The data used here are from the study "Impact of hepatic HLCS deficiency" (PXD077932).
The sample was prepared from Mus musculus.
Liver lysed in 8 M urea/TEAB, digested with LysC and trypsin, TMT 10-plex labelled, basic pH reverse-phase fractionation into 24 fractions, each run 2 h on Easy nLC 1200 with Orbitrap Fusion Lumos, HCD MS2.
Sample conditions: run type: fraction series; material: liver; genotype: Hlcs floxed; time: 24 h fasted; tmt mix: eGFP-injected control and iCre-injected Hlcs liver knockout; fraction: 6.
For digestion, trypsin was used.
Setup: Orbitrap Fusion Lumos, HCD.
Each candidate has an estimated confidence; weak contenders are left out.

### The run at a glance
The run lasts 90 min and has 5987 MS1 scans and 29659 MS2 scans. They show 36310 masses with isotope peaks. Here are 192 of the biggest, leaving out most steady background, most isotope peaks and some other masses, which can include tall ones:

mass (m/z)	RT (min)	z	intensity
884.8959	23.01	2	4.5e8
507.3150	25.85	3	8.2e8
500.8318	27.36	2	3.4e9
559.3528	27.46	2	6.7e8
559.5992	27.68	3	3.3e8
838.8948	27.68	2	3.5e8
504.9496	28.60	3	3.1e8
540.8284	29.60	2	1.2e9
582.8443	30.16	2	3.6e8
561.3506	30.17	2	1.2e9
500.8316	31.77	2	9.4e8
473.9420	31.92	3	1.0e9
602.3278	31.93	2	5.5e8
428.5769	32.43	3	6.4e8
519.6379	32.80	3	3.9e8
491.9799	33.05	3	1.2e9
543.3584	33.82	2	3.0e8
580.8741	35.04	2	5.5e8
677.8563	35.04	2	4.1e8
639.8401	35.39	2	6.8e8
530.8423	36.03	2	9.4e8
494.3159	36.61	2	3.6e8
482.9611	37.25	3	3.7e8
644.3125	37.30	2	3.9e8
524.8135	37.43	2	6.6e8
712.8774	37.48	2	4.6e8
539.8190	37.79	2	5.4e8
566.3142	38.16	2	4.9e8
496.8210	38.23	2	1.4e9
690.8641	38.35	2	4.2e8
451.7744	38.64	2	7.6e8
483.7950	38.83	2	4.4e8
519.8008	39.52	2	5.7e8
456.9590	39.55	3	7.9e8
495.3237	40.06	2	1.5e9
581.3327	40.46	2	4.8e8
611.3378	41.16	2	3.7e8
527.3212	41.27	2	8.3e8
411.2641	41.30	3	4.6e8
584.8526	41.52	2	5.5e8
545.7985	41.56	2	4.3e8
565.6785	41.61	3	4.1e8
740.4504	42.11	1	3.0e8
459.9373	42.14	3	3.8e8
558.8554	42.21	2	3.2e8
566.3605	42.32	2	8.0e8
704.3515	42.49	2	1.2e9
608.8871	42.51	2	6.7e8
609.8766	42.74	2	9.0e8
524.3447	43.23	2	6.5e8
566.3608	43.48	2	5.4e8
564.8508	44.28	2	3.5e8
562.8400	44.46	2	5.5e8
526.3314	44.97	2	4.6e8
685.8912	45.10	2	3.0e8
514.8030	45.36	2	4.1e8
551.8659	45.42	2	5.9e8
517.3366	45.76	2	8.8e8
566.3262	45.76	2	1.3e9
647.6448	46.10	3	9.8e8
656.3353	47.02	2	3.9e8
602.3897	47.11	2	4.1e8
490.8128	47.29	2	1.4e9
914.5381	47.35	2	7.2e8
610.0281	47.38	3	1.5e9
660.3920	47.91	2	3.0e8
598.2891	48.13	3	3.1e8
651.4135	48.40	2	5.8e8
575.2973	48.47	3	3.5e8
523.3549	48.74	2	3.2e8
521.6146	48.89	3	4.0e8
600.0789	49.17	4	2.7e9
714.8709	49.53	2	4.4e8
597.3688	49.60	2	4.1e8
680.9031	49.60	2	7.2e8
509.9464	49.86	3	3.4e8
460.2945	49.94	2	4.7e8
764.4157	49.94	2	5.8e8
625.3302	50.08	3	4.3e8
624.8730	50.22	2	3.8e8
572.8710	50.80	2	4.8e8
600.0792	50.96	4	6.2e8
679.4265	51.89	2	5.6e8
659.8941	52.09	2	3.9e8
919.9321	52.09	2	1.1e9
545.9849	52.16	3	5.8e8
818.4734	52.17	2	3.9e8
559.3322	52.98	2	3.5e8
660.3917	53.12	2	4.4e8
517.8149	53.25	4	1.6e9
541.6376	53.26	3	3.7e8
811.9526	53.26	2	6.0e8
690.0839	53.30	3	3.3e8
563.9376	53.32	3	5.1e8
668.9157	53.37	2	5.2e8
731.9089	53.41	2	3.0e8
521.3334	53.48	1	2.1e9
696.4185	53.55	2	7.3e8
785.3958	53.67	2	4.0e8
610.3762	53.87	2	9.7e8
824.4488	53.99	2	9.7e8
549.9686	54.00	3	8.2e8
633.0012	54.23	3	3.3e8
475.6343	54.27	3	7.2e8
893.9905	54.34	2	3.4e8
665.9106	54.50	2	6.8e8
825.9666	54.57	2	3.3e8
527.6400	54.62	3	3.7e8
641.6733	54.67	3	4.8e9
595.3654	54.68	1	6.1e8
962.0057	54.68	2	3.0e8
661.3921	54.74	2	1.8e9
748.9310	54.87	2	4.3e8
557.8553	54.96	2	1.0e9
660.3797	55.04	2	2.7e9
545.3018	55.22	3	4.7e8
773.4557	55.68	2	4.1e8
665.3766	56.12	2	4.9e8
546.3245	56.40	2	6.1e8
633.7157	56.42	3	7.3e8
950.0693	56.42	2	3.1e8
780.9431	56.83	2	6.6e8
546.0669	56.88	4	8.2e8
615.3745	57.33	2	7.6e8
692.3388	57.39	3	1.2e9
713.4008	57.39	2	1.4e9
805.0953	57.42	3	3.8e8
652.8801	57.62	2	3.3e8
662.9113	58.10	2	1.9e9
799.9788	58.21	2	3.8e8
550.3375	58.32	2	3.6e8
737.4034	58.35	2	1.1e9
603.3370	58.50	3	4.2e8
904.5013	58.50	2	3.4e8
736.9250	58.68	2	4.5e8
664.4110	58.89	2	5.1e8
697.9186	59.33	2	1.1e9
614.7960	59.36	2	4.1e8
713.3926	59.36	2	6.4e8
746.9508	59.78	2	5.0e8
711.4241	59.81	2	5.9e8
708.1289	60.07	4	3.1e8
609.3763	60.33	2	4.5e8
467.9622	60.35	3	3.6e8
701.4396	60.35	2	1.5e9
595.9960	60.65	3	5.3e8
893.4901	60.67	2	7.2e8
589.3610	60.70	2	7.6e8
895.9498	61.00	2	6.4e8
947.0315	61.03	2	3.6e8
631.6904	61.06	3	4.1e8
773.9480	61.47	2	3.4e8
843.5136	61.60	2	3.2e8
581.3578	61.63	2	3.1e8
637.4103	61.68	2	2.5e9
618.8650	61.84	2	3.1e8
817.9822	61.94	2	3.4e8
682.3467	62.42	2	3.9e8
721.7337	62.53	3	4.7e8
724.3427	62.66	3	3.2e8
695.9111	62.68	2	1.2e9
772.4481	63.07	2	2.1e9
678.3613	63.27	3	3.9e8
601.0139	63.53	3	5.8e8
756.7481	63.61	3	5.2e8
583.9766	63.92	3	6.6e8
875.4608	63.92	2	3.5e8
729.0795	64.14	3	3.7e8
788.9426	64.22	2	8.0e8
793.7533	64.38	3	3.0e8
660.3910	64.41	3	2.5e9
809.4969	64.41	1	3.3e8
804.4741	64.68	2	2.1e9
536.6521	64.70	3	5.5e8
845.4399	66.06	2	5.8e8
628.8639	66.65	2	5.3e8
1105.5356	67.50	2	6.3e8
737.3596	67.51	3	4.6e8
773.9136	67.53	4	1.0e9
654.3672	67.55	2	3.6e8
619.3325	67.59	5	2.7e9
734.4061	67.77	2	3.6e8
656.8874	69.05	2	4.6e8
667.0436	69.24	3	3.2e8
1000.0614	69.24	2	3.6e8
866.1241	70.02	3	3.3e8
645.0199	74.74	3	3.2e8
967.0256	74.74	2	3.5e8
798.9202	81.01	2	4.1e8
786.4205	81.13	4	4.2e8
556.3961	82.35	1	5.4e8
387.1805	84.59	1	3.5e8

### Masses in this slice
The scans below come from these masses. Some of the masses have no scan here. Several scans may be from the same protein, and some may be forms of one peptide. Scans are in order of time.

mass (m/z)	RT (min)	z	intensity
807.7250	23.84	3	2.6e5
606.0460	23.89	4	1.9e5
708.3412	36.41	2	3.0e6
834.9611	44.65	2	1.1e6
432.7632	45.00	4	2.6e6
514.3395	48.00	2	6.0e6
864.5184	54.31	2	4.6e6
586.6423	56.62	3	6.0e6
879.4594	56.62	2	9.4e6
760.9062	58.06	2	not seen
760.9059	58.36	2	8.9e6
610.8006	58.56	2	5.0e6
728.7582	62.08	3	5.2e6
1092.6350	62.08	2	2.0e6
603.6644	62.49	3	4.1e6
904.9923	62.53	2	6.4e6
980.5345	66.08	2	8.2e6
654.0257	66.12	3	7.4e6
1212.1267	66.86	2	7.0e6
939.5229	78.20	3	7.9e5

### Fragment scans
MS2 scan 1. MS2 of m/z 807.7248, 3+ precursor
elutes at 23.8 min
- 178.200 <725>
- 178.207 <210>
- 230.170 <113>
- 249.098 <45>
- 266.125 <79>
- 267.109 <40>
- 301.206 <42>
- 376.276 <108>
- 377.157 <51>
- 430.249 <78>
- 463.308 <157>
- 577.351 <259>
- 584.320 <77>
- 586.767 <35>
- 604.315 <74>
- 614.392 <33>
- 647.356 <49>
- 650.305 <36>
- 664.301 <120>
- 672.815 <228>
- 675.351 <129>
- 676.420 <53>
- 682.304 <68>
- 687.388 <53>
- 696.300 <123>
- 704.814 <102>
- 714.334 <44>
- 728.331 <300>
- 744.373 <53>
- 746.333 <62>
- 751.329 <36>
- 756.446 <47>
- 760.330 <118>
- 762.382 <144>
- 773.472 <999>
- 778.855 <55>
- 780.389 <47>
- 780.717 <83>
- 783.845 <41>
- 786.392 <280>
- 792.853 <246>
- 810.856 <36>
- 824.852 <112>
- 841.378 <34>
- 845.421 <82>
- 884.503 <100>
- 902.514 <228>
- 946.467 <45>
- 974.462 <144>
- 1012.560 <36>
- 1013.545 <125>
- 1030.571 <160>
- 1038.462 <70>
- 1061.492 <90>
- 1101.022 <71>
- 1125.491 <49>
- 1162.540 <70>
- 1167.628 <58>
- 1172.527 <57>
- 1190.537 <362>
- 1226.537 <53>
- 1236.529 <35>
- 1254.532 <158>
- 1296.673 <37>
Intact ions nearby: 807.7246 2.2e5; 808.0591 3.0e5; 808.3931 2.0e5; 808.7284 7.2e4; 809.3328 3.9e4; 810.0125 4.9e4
Call: (+229.16)-AESSASM(+15.99)ESEHQEPVNSK(+229.16)
Certainty: 0.99
Protein: Vacuolar protein sorting 13D (Vps13d, B1ART2)
Identified fragments: 230.17 [intact tag]; 249.10 [int(EH-H2O)]; 266.13 [int(HQ)]; 267.11 [int(EH)]; 301.21 [b1]; 376.28 [y1]; 430.25 [b2]; 463.31 [y2]; 577.35 [y3]; 584.32 [y8²⁺]; 604.32 [b4]; 647.36 [a5]; 675.35 [b5]; 676.42 [y4]; 696.30 [b11²⁺]; 744.37 [b6-H2O]; 751.33 [b12-H2O²⁺]; 756.45 [y5-NH3]; 760.33 [b12²⁺]; 762.38 [b6]; 773.47 [y5]; 786.39 [precursor-CH4SO³⁺]; 824.85 [b13²⁺]; 845.42 [b7-CH4SO]; 884.50 [y6-H2O]; 902.51 [y6]; 974.46 [b8-CH4SO]; 1012.56 [y7-H2O]; 1013.55 [y7-NH3]; 1030.57 [y7]; 1038.46 [b8]; 1061.49 [b9-CH4SO]; 1125.49 [b9]; 1167.63 [y8]; 1190.54 [b10-CH4SO]; 1226.54 [a10]; 1236.53 [b10-H2O]; 1254.53 [b10]; 1296.67 [y9]

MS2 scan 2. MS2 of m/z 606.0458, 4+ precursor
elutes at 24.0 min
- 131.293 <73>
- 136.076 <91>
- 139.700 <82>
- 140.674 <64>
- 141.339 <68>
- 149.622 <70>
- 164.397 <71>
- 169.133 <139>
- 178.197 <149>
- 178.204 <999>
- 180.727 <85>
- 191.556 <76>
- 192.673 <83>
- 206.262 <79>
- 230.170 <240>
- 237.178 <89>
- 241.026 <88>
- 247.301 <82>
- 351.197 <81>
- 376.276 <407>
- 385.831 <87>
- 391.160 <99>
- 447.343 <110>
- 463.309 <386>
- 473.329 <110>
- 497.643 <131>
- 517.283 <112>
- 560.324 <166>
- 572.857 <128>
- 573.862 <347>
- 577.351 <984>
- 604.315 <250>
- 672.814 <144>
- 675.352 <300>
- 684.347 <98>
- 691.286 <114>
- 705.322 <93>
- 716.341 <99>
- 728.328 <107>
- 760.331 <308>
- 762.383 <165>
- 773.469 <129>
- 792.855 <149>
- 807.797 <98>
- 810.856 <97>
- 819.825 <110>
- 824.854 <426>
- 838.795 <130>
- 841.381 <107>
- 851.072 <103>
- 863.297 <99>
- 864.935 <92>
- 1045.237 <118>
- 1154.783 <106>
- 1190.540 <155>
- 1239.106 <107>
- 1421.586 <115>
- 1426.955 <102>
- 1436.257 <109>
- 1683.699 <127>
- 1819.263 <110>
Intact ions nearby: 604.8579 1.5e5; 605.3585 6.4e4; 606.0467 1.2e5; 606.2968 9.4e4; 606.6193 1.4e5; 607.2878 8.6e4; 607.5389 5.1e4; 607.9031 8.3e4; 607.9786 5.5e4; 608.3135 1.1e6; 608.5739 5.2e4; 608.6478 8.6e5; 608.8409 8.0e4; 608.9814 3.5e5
Same neutral mass as scan 1, at another charge and at about the same time. Shared peaks include scan 1's b5, b6, b12²⁺, b13²⁺, y1, y2, y3 and y5.
Call: (+229.16)-AESSASM(+15.99)ESEHQEPVNSK(+229.16)
Certainty: 0.99
Protein: Vacuolar protein sorting 13D (Vps13d, B1ART2)
Identified fragments: 230.17 [intact tag]; 376.28 [y1]; 463.31 [y2]; 517.28 [b3]; 560.32 [y3-NH3]; 577.35 [y3]; 604.32 [b4]; 675.35 [b5]; 760.33 [b12²⁺]; 762.38 [b6]; 773.47 [y5]; 824.85 [b13²⁺]; 1190.54 [b10-CH4SO]

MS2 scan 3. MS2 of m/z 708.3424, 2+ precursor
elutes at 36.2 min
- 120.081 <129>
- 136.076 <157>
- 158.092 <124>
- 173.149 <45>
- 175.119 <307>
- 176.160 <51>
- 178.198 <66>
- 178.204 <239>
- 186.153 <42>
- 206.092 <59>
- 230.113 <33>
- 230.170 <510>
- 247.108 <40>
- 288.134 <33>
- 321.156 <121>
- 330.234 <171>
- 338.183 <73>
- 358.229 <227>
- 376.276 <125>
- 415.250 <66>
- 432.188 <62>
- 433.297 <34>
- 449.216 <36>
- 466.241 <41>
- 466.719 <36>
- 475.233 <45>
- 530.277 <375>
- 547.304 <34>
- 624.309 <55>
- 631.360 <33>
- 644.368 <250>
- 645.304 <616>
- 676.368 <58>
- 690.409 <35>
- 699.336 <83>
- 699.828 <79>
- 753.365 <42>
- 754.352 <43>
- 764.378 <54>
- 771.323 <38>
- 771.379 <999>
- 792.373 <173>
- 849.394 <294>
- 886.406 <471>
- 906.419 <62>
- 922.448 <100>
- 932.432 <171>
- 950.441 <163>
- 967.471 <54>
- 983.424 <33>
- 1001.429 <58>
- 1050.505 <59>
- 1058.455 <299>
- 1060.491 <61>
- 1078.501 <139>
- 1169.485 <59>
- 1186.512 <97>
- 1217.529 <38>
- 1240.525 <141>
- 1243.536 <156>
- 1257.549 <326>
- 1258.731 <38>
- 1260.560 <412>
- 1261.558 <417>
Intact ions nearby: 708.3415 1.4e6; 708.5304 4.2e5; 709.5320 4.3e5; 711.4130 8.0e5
Call: (+229.16)-QGN(+0.98)DFGTQYR
Certainty: 0.99
Protein: Mitochondrial peptide methionine sulfoxide reductase (Msra, Q9D6Y7)
Identified fragments: 120.08 [immonium F]; 136.08 [immonium Y]; 158.09 [y1-NH3]; 175.12 [y1]; 230.11 [int(TQ)]; 230.17 [intact tag]; 321.16 [y2-NH3]; 330.23 [a1]; 338.18 [y2]; 358.23 [b1]; 415.25 [b2]; 449.22 [y3-NH3]; 466.24 [y3]; 530.28 [b3]; 624.31 [y5]; 645.30 [b4]; 699.34 [precursor-H2O²⁺]; 699.83 [precursor-NH3²⁺]; 753.37 [y6-H2O]; 754.35 [y6-NH3]; 764.38 [a5]; 771.38 [y6]; 792.37 [b5]; 849.39 [b6]; 886.41 [y7]; 922.45 [a7]; 932.43 [b7-H2O]; 950.44 [b7]; 983.42 [y8-H2O]; 1001.43 [y8]; 1050.51 [a8]; 1058.46 [y9]; 1060.49 [b8-H2O]; 1078.50 [b8]

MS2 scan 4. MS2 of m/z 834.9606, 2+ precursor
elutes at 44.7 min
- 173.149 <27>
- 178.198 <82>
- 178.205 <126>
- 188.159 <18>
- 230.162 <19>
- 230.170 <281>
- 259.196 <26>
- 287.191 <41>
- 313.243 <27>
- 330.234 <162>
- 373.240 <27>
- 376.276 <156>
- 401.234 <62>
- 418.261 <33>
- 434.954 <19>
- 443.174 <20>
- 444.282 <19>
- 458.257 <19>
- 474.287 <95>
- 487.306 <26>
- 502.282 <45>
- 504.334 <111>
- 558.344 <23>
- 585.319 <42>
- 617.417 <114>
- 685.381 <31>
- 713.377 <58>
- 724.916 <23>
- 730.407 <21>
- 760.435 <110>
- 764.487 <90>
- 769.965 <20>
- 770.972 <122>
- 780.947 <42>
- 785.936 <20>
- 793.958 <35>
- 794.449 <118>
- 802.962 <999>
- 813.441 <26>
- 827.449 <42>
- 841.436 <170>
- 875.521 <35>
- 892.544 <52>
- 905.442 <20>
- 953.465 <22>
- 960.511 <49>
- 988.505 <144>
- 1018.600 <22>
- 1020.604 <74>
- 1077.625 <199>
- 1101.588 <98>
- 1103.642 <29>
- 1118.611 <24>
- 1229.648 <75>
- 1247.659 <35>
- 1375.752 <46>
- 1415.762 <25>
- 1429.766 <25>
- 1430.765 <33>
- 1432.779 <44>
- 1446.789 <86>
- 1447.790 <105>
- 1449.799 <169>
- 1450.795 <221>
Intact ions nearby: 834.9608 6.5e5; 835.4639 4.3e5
Call: (+229.16)-GNTM(+15.99)QQFLQK(+229.16)
Certainty: 0.99
Protein: Protein FAM50A (Fam50a, Q9WV03)
Identified fragments: 230.17 [intact tag]; 259.20 [a1]; 287.19 [b1]; 373.24 [a2]; 376.28 [y1]; 401.23 [b2]; 474.29 [a3]; 487.31 [y2-NH3]; 502.28 [b3]; 504.33 [y2]; 585.32 [b4-CH4SO]; 617.42 [y3]; 713.38 [b5-CH4SO]; 764.49 [y4]; 802.96 [precursor-CH4SO²⁺]; 841.44 [b6-CH4SO]; 875.52 [y5-NH3]; 892.54 [y5]; 905.44 [b6]; 988.51 [b7-CH4SO]; 1020.60 [y6]; 1101.59 [b8-CH4SO]; 1103.64 [y7-CH4SO]; 1229.65 [b9-CH4SO]

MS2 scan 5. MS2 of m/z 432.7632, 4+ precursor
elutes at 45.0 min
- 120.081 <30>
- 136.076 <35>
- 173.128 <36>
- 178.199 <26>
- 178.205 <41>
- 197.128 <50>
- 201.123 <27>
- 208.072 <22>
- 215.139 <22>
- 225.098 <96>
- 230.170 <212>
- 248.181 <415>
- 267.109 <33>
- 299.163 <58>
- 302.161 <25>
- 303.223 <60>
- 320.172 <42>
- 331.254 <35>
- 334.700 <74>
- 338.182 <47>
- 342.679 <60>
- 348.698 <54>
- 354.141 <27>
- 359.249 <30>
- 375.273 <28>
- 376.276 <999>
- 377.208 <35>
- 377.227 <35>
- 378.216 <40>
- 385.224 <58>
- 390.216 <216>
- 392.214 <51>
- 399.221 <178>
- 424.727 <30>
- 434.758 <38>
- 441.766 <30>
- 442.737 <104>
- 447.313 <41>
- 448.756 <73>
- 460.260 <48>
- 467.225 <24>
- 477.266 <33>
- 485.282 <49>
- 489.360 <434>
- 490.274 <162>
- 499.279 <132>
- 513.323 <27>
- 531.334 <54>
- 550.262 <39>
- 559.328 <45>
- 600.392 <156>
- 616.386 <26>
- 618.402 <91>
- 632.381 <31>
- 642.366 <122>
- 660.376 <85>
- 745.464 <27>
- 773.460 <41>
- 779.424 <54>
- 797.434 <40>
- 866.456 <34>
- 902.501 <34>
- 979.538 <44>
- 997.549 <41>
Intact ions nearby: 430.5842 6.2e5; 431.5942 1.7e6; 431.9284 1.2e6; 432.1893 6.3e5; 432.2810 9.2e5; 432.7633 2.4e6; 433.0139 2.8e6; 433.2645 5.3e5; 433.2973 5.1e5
Call: (+229.16)-LSHETVTIELK(+229.16)
Certainty: 0.99
Protein: Small nuclear ribonucleoprotein Sm D1 (Snrpd1, P62315)
Identified fragments: 173.13 [int(TV-CO)]; 197.13 [int(TI-H2O)]; 201.12 [int(TV)]; 215.14 [int(TI)]; 225.10 [int(SH)]; 230.17 [intact tag]; 267.11 [int(HE)]; 348.70 [b4²⁺]; 354.14 [int(SHE)]; 359.25 [y1-NH3]; 376.28 [y1]; 390.22 [b5-H2O²⁺]; 399.22 [b5²⁺]; 448.76 [b6²⁺]; 467.23 [int(HETV)]; 489.36 [y2]; 490.27 [b7-H2O²⁺]; 499.28 [b7²⁺]; 600.39 [y3-H2O]; 618.40 [y3]; 779.42 [b5-H2O]; 797.43 [b5]; 979.54 [b7-H2O]; 997.55 [b7]

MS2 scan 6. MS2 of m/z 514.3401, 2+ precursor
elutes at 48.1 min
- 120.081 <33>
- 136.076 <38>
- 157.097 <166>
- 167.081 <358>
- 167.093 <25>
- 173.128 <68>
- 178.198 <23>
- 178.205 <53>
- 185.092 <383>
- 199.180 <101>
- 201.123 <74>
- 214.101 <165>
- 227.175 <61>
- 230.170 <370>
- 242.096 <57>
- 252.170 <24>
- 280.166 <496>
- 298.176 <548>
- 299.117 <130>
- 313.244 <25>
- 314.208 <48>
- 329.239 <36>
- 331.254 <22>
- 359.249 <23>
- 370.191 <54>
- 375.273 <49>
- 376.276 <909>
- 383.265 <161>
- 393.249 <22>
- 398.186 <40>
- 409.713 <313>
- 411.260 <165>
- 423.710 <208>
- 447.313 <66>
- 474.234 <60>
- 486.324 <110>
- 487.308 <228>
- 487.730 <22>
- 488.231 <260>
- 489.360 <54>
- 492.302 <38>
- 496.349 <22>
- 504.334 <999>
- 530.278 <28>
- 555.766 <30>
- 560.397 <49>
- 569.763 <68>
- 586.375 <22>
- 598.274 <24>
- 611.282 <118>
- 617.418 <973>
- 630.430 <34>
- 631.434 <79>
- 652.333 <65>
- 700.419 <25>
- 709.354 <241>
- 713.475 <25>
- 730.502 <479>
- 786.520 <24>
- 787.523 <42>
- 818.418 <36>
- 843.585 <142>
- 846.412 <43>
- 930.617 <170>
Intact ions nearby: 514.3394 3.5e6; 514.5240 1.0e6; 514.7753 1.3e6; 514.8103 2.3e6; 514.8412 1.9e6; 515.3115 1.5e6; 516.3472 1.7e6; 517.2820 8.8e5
Call: ISIPQIK(+229.16)
Certainty: 0.95
Protein: Vacuolar protein sorting 13D (Vps13d, B1ART2)
Identified fragments: 173.13 [a2]; 201.12 [b2]; 230.17 [intact tag]; 280.17 [int(SIP-H2O)]; 298.18 [int(SIP)]; 314.21 [b3]; 359.25 [y1-NH3]; 376.28 [y1]; 383.27 [a4]; 393.25 [b4-H2O]; 411.26 [b4]; 489.36 [y2]; 617.42 [y3]

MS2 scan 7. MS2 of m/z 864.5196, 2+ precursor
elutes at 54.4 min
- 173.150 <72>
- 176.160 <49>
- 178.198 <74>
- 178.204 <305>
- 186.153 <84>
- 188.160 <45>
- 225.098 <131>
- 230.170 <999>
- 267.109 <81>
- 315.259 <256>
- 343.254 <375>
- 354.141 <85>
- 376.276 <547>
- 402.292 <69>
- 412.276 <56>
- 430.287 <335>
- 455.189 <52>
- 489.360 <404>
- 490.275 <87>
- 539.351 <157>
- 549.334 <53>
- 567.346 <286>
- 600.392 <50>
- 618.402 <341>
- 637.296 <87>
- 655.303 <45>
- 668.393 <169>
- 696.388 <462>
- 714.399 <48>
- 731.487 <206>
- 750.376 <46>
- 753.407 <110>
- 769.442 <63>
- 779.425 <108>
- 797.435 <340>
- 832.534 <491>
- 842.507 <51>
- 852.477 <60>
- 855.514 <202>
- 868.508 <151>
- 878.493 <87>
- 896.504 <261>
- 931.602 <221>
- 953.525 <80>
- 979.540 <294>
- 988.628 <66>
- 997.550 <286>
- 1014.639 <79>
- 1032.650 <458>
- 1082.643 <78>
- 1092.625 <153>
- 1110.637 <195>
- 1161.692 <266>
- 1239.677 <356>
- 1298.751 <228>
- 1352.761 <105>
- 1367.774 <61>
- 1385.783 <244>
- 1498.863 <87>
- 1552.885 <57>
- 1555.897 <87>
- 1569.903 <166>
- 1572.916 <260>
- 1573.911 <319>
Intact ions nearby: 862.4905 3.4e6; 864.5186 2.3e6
Same neutral mass as scan 5, at another charge, but 9 min later. The peaks in common include that scan's b5, b7, y1, y2 and y3.
Call: (+229.16)-LSHETVTIELK(+229.16)
Certainty: 0.99
Protein: Small nuclear ribonucleoprotein Sm D1 (Snrpd1, P62315)
Identified fragments: 225.10 [int(SH)]; 230.17 [intact tag]; 267.11 [int(HE)]; 315.26 [a1]; 343.25 [b1]; 354.14 [int(SHE)]; 376.28 [y1]; 402.29 [a2]; 412.28 [b2-H2O]; 430.29 [b2]; 455.19 [int(SHET)]; 489.36 [y2]; 490.28 [b7-H2O²⁺]; 539.35 [a3]; 549.33 [b3-H2O]; 567.35 [b3]; 600.39 [y3-H2O]; 618.40 [y3]; 668.39 [a4]; 696.39 [b4]; 731.49 [y4]; 769.44 [a5]; 779.43 [b5-H2O]; 797.44 [b5]; 832.53 [y5]; 855.51 [precursor-H2O²⁺]; 868.51 [a6]; 878.49 [b6-H2O]; 896.50 [b6]; 931.60 [y6]; 979.54 [b7-H2O]; 997.55 [b7]; 1014.64 [y7-H2O]; 1032.65 [y7]; 1082.64 [a8]; 1092.63 [b8-H2O]; 1110.64 [b8]; 1161.69 [y8]; 1239.68 [b9]; 1298.75 [y9]; 1352.76 [b10]; 1367.77 [y10-H2O]; 1385.78 [y10]

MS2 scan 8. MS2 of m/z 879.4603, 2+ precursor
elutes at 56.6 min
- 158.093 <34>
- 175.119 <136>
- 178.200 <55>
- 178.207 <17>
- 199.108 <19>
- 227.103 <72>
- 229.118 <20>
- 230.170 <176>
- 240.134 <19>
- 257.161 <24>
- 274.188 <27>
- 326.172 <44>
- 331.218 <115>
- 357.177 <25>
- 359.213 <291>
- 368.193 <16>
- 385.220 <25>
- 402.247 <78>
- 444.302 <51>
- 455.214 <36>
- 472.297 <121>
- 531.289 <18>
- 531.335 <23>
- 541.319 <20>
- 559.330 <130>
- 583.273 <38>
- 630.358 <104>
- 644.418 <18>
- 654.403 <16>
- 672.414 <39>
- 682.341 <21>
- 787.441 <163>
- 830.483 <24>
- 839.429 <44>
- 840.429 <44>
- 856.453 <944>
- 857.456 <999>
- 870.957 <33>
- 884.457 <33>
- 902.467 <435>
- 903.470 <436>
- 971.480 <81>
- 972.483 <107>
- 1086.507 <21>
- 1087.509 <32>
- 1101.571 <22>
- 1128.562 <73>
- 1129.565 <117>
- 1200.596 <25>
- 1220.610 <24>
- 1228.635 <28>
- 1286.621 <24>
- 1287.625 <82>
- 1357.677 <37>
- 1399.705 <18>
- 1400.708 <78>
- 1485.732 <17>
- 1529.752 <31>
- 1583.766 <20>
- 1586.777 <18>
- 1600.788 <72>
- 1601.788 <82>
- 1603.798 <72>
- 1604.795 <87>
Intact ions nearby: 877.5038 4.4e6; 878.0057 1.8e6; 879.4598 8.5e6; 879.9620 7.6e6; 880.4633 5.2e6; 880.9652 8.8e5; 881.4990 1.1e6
Call: (+229.16)-ELSLDDPEVEQVR
Certainty: 0.99
Protein: Alanyl-tRNA editing protein Aarsd1 (Aarsd1, Q3THG9)
Identified fragments: 158.09 [y1-NH3]; 175.12 [y1]; 199.11 [int(PE-CO)]; 227.10 [int(PE)]; 229.12 [int(LD)]; 230.17 [intact tag]; 257.16 [y2-NH3]; 274.19 [y2]; 326.17 [int(PEV)]; 331.22 [a1]; 357.18 [int(VEQ)]; 359.21 [b1]; 385.22 [y3-NH3]; 402.25 [y3]; 444.30 [a2]; 455.21 [int(PEVE)]; 472.30 [b2]; 531.29 [y4]; 531.34 [a3]; 541.32 [b3-H2O]; 559.33 [b3]; 583.27 [int(PEVEQ)]; 630.36 [y5]; 644.42 [a4]; 654.40 [b4-H2O]; 672.41 [b4]; 682.34 [int(PEVEQV)]; 787.44 [b5]; 839.43 [y7-NH3]; 840.43 [y7-NH3 13C]; 856.45 [y7]; 857.46 [y7 13C]; 884.46 [b6-H2O]; 902.47 [b6]; 903.47 [b6 13C]; 971.48 [y8]; 1086.51 [y9]; 1128.56 [b8]; 1286.62 [y11]; 1399.71 [y12]

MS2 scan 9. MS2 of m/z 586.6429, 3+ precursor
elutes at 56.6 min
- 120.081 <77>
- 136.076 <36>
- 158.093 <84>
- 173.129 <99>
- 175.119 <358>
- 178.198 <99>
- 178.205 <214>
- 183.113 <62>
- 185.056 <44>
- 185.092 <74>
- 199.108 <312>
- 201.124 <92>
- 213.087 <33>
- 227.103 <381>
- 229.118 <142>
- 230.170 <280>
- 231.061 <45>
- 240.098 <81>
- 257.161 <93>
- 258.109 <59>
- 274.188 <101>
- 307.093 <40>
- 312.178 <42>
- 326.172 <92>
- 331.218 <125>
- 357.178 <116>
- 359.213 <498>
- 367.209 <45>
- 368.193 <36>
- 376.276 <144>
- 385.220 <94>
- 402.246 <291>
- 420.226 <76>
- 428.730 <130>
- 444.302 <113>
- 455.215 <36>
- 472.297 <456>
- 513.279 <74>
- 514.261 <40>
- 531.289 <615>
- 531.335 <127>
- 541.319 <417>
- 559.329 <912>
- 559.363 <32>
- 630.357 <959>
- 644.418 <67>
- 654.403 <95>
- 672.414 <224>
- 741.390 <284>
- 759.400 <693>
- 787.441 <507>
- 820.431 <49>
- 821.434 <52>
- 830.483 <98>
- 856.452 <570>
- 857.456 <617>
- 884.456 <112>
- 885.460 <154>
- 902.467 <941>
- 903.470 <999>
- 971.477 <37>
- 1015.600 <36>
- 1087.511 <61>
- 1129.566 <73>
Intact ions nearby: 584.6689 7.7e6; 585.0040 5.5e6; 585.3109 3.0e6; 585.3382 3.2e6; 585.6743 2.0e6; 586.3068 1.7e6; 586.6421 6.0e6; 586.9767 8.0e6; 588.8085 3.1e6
Same neutral mass as scan 8, at another charge and at about the same time. The peaks in common include scan 8's b6, y1, y2, y3, y4, y5, y7 and y8.
Call: (+229.16)-ELSLDDPEVEQVR
Certainty: 0.99
Protein: Alanyl-tRNA editing protein Aarsd1 (Aarsd1, Q3THG9)
Identified fragments: 158.09 [y1-NH3]; 173.13 [int(LS-CO)]; 175.12 [y1]; 183.11 [int(LS-H2O)]; 185.09 [int(DP-CO)]; 199.11 [int(PE-CO)]; 201.12 [int(LS)]; 213.09 [int(DP)]; 227.10 [int(PE)]; 229.12 [int(LD)]; 230.17 [intact tag]; 231.06 [int(DD)]; 240.10 [int(EQ-H2O)]; 257.16 [y2-NH3]; 258.11 [int(EQ)]; 274.19 [y2]; 326.17 [int(PEV)]; 331.22 [a1]; 357.18 [int(VEQ)]; 359.21 [b1]; 385.22 [y3-NH3]; 402.25 [y3]; 428.73 [y7²⁺]; 444.30 [a2]; 455.22 [int(PEVE)]; 472.30 [b2]; 513.28 [y4-H2O]; 514.26 [y4-NH3]; 531.29 [y4]; 531.34 [a3]; 541.32 [b3-H2O]; 559.33 [b3]; 630.36 [y5]; 644.42 [a4]; 654.40 [b4-H2O]; 672.41 [b4]; 741.39 [y6-H2O]; 759.40 [y6]; 787.44 [b5]; 856.45 [y7]; 857.46 [y7 13C]; 884.46 [b6-H2O]; 902.47 [b6]; 903.47 [b6 13C]; 971.48 [y8]

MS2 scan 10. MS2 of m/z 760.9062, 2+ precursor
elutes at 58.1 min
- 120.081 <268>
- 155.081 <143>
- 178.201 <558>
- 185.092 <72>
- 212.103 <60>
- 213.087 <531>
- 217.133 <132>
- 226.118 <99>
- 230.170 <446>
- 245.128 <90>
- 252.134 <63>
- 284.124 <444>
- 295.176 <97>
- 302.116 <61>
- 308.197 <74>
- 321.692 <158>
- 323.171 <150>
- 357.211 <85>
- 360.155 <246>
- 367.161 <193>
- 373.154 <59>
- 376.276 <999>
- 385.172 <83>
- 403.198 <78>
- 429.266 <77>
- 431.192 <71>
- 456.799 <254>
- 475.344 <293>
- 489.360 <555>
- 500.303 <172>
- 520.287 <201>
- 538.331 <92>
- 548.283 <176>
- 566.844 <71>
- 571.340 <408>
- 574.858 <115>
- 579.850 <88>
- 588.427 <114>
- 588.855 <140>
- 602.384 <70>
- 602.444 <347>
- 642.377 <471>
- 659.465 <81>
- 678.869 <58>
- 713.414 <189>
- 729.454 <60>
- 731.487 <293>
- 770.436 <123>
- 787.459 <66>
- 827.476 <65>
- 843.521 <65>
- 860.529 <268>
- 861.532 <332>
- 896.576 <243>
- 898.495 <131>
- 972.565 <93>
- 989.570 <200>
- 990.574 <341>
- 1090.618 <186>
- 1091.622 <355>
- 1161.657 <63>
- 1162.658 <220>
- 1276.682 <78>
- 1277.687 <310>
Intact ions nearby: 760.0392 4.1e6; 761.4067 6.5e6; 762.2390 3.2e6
Call: FPDATEEELLK(+229.16)
Certainty: 0.99
Protein: Ras GTPase-activating-like protein IQGAP2 (Iqgap2, Q3UQ44)
Identified fragments: 120.08 [immonium F]; 217.13 [a2]; 230.17 [intact tag]; 245.13 [b2]; 284.12 [int(PDA)]; 360.16 [b3]; 376.28 [y1]; 385.17 [int(PDAT)]; 403.20 [a4]; 431.19 [b4]; 489.36 [y2]; 602.44 [y3]; 731.49 [y4]; 860.53 [y5]; 989.57 [y6]; 1090.62 [y7]; 1161.66 [y8]; 1276.68 [y9]

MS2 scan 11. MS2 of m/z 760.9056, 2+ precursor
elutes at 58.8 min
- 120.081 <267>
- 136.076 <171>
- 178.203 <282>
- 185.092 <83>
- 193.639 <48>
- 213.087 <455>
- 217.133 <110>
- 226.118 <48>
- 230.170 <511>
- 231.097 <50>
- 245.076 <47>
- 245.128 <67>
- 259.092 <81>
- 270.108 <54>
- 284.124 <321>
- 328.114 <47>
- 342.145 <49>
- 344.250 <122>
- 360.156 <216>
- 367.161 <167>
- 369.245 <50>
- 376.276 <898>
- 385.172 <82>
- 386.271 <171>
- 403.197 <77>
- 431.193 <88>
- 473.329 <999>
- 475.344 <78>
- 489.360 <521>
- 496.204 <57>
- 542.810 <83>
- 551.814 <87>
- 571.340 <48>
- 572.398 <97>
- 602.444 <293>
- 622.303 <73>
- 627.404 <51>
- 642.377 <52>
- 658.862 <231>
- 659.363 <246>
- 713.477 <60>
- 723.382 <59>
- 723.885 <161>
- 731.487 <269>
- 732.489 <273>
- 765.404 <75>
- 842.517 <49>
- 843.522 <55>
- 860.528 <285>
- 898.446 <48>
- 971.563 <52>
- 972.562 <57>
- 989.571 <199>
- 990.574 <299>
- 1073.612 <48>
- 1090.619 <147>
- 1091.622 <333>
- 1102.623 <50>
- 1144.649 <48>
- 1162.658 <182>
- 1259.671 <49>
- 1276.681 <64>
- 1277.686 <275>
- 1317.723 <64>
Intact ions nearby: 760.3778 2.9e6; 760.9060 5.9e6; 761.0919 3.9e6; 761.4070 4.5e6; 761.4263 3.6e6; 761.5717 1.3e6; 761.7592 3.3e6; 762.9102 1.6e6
The same precursor as scan 10. The peaks in common include that scan's y1, y2, y3, y4, y5, y6, y7 and y9.
Call: FPDATEEELLK(+229.16)
Certainty: 0.99
Protein: Ras GTPase-activating-like protein IQGAP2 (Iqgap2, Q3UQ44)
Identified fragments: 120.08 [immonium F]; 217.13 [a2]; 230.17 [intact tag]; 245.13 [b2]; 284.12 [int(PDA)]; 342.15 [b3-H2O]; 360.16 [b3]; 376.28 [y1]; 385.17 [int(PDAT)]; 403.20 [a4]; 431.19 [b4]; 489.36 [y2]; 602.44 [y3]; 713.48 [y4-H2O]; 731.49 [y4]; 842.52 [y5-H2O]; 860.53 [y5]; 971.56 [y6-H2O]; 972.56 [y6-H2O 13C]; 989.57 [y6]; 1090.62 [y7]; 1276.68 [y9]

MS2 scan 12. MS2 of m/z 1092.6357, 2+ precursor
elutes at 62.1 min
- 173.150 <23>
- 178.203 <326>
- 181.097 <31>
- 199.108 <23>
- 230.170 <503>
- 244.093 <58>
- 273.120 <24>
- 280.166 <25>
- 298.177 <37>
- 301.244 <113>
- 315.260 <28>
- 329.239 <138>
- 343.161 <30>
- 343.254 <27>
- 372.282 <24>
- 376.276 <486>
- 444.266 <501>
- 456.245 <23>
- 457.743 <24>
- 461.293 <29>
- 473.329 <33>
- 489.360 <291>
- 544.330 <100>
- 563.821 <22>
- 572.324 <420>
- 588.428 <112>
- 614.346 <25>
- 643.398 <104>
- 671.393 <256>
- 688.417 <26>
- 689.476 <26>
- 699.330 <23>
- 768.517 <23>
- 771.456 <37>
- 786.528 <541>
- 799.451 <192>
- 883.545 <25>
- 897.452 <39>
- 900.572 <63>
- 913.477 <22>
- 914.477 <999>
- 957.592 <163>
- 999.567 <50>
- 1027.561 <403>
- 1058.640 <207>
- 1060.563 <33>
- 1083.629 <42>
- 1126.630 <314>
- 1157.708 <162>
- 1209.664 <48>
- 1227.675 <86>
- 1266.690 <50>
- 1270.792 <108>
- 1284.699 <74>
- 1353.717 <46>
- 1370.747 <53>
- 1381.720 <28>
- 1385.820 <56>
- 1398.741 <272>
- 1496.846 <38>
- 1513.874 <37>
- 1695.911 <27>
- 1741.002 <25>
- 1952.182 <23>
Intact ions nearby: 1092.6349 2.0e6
Call: (+229.16)-VDQVQDIVTGNPTVIK(+229.16)
Certainty: 0.99
Protein: Ras GTPase-activating-like protein IQGAP2 (Iqgap2, Q3UQ44)
Identified fragments: 181.10 [int(PT-H2O)]; 199.11 [int(PT)]; 230.17 [intact tag]; 244.09 [int(DQ)]; 273.12 [int(TGN)]; 280.17 [int(PTV-H2O)]; 298.18 [int(PTV)]; 301.24 [a1]; 329.24 [b1]; 343.16 [int(DQV)]; 376.28 [y1]; 444.27 [b2]; 456.25 [int(VQDI)]; 489.36 [y2]; 544.33 [a3]; 572.32 [b3]; 588.43 [y3]; 643.40 [a4]; 671.39 [b4]; 689.48 [y4]; 768.52 [y5-H2O]; 771.46 [a5]; 786.53 [y5]; 799.45 [b5]; 883.55 [y6-NH3]; 897.45 [b6-NH3]; 900.57 [y6]; 914.48 [b6]; 957.59 [y7]; 999.57 [a7]; 1027.56 [b7]; 1058.64 [y8]; 1083.63 [precursor-H2O²⁺]; 1126.63 [b8]; 1157.71 [y9]; 1209.66 [b9-H2O]; 1227.68 [b9]; 1266.69 [b10-H2O]; 1270.79 [y10]; 1284.70 [b10]; 1370.75 [a11]; 1381.72 [b11-NH3]; 1385.82 [y11]; 1398.74 [b11]; 1496.85 [y12-NH3]; 1513.87 [y12]; 1695.91 [b14]; 1741.00 [y14]

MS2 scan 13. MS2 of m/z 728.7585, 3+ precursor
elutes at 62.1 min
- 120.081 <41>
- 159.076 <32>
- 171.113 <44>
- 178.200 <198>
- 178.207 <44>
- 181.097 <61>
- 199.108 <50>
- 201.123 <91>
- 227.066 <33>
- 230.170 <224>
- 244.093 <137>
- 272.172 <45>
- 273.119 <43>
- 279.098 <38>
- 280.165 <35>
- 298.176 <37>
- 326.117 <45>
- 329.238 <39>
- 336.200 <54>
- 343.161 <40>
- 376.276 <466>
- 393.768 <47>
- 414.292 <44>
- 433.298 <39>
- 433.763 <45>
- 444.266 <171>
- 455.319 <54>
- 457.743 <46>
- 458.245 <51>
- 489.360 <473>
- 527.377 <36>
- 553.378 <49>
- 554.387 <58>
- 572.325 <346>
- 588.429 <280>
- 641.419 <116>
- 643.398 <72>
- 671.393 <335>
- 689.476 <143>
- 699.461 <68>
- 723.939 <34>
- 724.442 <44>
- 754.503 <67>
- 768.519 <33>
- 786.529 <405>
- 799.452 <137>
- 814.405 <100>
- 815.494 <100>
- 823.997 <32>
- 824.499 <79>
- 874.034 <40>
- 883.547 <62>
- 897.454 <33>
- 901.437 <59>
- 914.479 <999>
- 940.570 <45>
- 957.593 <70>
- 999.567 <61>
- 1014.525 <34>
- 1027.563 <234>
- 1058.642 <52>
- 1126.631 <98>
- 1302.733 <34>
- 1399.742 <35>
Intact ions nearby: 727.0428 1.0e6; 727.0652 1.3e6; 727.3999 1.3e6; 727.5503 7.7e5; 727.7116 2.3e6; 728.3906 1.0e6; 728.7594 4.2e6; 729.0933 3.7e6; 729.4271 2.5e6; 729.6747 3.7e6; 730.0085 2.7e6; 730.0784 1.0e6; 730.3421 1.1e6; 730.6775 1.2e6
Same neutral mass as scan 12, in a different charge state and at about the same time. Recurring here: scan 12's b8, y1, y2, y3, y4, y5, y7 and y8.
Call: (+229.16)-VDQVQDIVTGNPTVIK(+229.16)
Certainty: 0.99
Protein: Ras GTPase-activating-like protein IQGAP2 (Iqgap2, Q3UQ44)
Identified fragments: 159.08 [int(TG)]; 171.11 [int(PT-CO)]; 181.10 [int(PT-H2O)]; 199.11 [int(PT)]; 201.12 [int(VT)]; 230.17 [intact tag]; 244.09 [int(DQ)]; 273.12 [int(TGN)]; 280.17 [int(PTV-H2O)]; 298.18 [int(PTV)]; 329.24 [b1]; 343.16 [int(DQV)]; 376.28 [y1]; 393.77 [y5²⁺]; 444.27 [b2]; 489.36 [y2]; 572.33 [b3]; 588.43 [y3]; 643.40 [a4]; 671.39 [b4]; 689.48 [y4]; 768.52 [y5-H2O]; 786.53 [y5]; 799.45 [b5]; 883.55 [y6-NH3]; 897.45 [b6-NH3]; 914.48 [b6]; 940.57 [y7-NH3]; 957.59 [y7]; 999.57 [a7]; 1027.56 [b7]; 1058.64 [y8]; 1126.63 [b8]

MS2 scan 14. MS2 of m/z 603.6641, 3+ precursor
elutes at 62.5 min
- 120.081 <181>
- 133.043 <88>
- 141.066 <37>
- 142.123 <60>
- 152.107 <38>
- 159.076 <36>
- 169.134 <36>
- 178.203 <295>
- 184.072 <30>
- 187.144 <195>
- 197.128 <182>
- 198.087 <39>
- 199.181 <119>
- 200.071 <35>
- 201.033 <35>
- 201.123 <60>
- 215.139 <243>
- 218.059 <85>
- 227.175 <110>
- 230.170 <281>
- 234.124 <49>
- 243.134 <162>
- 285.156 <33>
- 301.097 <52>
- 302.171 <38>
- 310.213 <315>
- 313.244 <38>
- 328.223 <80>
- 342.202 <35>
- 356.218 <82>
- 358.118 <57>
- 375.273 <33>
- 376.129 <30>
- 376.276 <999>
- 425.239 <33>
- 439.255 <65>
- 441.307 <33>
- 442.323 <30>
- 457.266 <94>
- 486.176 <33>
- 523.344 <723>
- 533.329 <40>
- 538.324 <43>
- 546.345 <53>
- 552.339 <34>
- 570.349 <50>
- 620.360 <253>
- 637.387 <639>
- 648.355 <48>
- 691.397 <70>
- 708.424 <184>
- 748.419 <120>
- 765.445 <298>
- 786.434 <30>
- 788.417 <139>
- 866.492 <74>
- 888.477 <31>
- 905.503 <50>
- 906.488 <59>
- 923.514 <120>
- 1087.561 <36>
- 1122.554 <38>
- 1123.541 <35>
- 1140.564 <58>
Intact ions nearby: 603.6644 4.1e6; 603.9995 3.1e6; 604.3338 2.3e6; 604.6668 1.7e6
Call: LTLLEVGC(+57.02)GTGANFK(+229.16)
Certainty: 0.99
Protein: UbiE1 (Tmt1a, Q1XG79)
Identified fragments: 120.08 [immonium F]; 133.04 [immonium C(cam)]; 141.07 [int(GT-H2O)]; 159.08 [int(GT)]; 187.14 [a2]; 197.13 [b2-H2O]; 199.18 [int(LL-CO)]; 215.14 [b2]; 218.06 [int(GC(+57.02))]; 227.18 [int(LL)]; 230.17 [intact tag]; 243.13 [int(LE)]; 310.21 [b3-H2O]; 328.22 [b3]; 342.20 [int(LEV)]; 356.22 [int(LLE)]; 376.13 [int(GC(+57.02)GT)]; 376.28 [y1]; 425.24 [y6-NH3²⁺]; 441.31 [b4]; 457.27 [int(TLLE)]; 523.34 [y2]; 552.34 [b5-H2O]; 570.35 [b5]; 620.36 [y3-NH3]; 637.39 [y3]; 691.40 [y4-NH3]; 708.42 [y4]; 748.42 [y5-NH3]; 765.45 [y5]; 866.49 [y6]; 905.50 [y7-H2O]; 906.49 [y7-NH3]; 923.51 [y7]; 1122.55 [y9-H2O]; 1123.54 [y9-NH3]; 1140.56 [y9]

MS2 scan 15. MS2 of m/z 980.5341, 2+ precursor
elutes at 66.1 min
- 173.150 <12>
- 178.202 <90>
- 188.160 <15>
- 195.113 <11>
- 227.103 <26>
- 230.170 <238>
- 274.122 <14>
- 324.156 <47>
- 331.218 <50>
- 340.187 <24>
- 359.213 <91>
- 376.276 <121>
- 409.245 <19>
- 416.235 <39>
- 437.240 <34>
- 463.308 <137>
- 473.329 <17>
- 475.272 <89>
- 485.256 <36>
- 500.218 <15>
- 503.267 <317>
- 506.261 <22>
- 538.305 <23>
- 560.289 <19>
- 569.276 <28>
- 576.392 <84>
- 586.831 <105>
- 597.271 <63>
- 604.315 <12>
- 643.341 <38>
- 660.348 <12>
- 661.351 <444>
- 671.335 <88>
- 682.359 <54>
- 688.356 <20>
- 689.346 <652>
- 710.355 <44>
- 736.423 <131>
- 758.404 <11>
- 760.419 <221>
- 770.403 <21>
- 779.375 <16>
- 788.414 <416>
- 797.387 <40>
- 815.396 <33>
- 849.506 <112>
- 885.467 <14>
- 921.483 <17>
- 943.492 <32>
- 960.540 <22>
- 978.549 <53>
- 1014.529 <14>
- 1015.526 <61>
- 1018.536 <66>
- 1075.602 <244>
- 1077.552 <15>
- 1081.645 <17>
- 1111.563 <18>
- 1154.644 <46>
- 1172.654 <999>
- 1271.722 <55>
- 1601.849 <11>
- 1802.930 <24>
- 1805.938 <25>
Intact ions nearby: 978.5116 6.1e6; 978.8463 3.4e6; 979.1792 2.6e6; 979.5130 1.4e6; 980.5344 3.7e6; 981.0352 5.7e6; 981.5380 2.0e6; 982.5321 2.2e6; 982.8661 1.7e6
Call: (+229.16)-EGSWVPPELC(+57.02)LSK(+229.16)
Certainty: 0.99
Protein: Ras GTPase-activating-like protein IQGAP2 (Iqgap2, Q3UQ44)
Identified fragments: 195.11 [int(PP)]; 227.10 [int(PE)]; 230.17 [intact tag]; 274.12 [int(LC(+57.02))]; 324.16 [int(PPE)]; 331.22 [a1]; 340.19 [int(PEL)]; 359.21 [b1]; 376.28 [y1]; 416.24 [b2]; 437.24 [int(PPEL)]; 463.31 [y2]; 475.27 [a3]; 485.26 [b3-H2O]; 500.22 [int(PELC(+57.02))]; 503.27 [b3]; 538.31 [y7²⁺]; 576.39 [y3]; 586.83 [y8²⁺]; 597.27 [int(PPELC(+57.02))]; 661.35 [a4]; 671.34 [b4-H2O]; 689.35 [b4]; 710.36 [int(PPELC(+57.02)L)]; 736.42 [y4]; 760.42 [a5]; 770.40 [b5-H2O]; 788.41 [b5]; 849.51 [y5]; 885.47 [b6]; 960.54 [y6-H2O]; 978.55 [y6]; 1075.60 [y7]; 1111.56 [b8]; 1154.64 [y8-H2O]; 1172.65 [y8]; 1271.72 [y9]; 1601.85 [y12]

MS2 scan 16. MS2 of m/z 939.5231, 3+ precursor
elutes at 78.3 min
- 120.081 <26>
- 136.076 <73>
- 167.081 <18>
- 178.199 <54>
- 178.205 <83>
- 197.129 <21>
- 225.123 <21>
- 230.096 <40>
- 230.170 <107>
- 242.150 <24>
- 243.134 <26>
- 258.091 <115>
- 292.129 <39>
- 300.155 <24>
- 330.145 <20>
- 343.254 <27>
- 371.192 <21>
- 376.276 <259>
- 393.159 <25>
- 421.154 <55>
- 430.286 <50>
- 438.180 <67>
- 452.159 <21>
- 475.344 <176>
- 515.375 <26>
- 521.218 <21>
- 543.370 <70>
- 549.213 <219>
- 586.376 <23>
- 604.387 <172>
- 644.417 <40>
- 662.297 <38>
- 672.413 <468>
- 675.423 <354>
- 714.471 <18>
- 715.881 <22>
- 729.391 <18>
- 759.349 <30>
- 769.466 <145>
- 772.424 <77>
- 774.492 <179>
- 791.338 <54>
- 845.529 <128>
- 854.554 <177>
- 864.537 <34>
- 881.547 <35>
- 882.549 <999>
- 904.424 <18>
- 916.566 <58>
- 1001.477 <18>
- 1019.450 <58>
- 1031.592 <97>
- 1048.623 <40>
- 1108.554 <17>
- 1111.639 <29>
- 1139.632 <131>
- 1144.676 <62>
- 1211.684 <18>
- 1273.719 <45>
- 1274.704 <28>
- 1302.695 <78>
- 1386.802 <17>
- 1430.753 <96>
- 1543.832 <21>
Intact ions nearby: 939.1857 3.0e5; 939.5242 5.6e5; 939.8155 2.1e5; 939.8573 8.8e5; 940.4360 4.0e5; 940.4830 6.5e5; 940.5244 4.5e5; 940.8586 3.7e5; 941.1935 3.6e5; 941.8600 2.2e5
Call: (+229.16)-LSLEPLPC(+57.02)YQLELDAAVAEVK(+229.16)
Certainty: 0.99
Protein: NudC domain-containing protein 1 (Nudcd1, Q6PIP5)
Identified fragments: 136.08 [immonium Y]; 225.12 [int(LE-H2O)]; 230.10 [int(PC(+57.02)-CO)]; 230.17 [intact tag]; 242.15 [int(QL)]; 243.13 [int(LE)]; 258.09 [int(PC(+57.02))]; 292.13 [int(YQ)]; 300.16 [int(LDA)]; 343.25 [b1]; 371.19 [int(QLE)]; 376.28 [y1]; 421.15 [int(PC(+57.02)Y)]; 430.29 [b2]; 452.16 [int(C(+57.02)YQ)]; 475.34 [y2]; 515.38 [a3]; 543.37 [b3]; 549.21 [int(PC(+57.02)YQ)]; 586.38 [y3-H2O]; 604.39 [y3]; 644.42 [a4]; 662.30 [int(PC(+57.02)YQL)]; 672.41 [b4]; 675.42 [y4]; 759.35 [int(PLPC(+57.02)YQ)]; 769.47 [b5]; 774.49 [y5]; 791.34 [int(PC(+57.02)YQLE)]; 845.53 [y6]; 854.55 [a6]; 864.54 [b6-H2O]; 882.55 [b6]; 916.57 [y7]; 1031.59 [y8]; 1111.64 [a8]; 1139.63 [b8]; 1144.68 [y9]; 1273.72 [y10]; 1274.70 [a9]; 1302.70 [b9]; 1386.80 [y11]; 1430.75 [b10]; 1543.83 [b11]

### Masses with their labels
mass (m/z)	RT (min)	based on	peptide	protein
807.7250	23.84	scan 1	(+229.16)-AESSASM(+15.99)ESEHQEPVNSK(+229.16)	Vps13d
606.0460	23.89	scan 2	(+229.16)-AESSASM(+15.99)ESEHQEPVNSK(+229.16)	Vps13d
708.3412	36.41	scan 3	(+229.16)-QGN(+0.98)DFGTQYR	Msra
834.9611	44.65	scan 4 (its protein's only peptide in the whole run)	(+229.16)-GNTM(+15.99)QQFLQK(+229.16)	Fam50a (rests on one peptide)
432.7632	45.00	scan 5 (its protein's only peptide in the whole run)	(+229.16)-LSHETVTIELK(+229.16)	Snrpd1 (rests on one peptide)
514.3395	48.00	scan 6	ISIPQIK(+229.16)	Vps13d
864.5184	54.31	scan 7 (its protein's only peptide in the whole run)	(+229.16)-LSHETVTIELK(+229.16)	Snrpd1 (rests on one peptide)
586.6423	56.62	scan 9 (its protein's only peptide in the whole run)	(+229.16)-ELSLDDPEVEQVR	Aarsd1 (rests on one peptide)
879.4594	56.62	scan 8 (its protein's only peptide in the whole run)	(+229.16)-ELSLDDPEVEQVR	Aarsd1 (rests on one peptide)
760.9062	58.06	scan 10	FPDATEEELLK(+229.16)	Iqgap2
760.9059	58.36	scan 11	FPDATEEELLK(+229.16)	Iqgap2
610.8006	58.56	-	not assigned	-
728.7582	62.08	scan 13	(+229.16)-VDQVQDIVTGNPTVIK(+229.16)	Iqgap2
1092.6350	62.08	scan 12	(+229.16)-VDQVQDIVTGNPTVIK(+229.16)	Iqgap2
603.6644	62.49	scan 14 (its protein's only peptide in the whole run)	LTLLEVGC(+57.02)GTGANFK(+229.16)	Tmt1a (rests on one peptide)
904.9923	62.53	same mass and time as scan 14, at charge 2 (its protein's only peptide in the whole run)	LTLLEVGC(+57.02)GTGANFK(+229.16)	Tmt1a (rests on one peptide)
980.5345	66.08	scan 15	(+229.16)-EGSWVPPELC(+57.02)LSK(+229.16)	Iqgap2
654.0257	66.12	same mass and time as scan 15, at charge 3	(+229.16)-EGSWVPPELC(+57.02)LSK(+229.16)	Iqgap2
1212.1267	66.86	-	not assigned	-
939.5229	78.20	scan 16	(+229.16)-LSLEPLPC(+57.02)YQLELDAAVAEVK(+229.16)	Nudcd1

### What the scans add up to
- Scans 1, 2 and 6: 2 peptides of Vacuolar protein sorting 13D (Vps13d, B1ART2). These scans cover residues 1858-1875 and 3992-3998 of its 4390 residues.
- Scans 10, 11, 12, 13 and 15: 3 peptides of Ras GTPase-activating-like protein IQGAP2 (Iqgap2, Q3UQ44). These scans cover residues 619-631, 951-966 and 1088-1098 of its 1575 residues.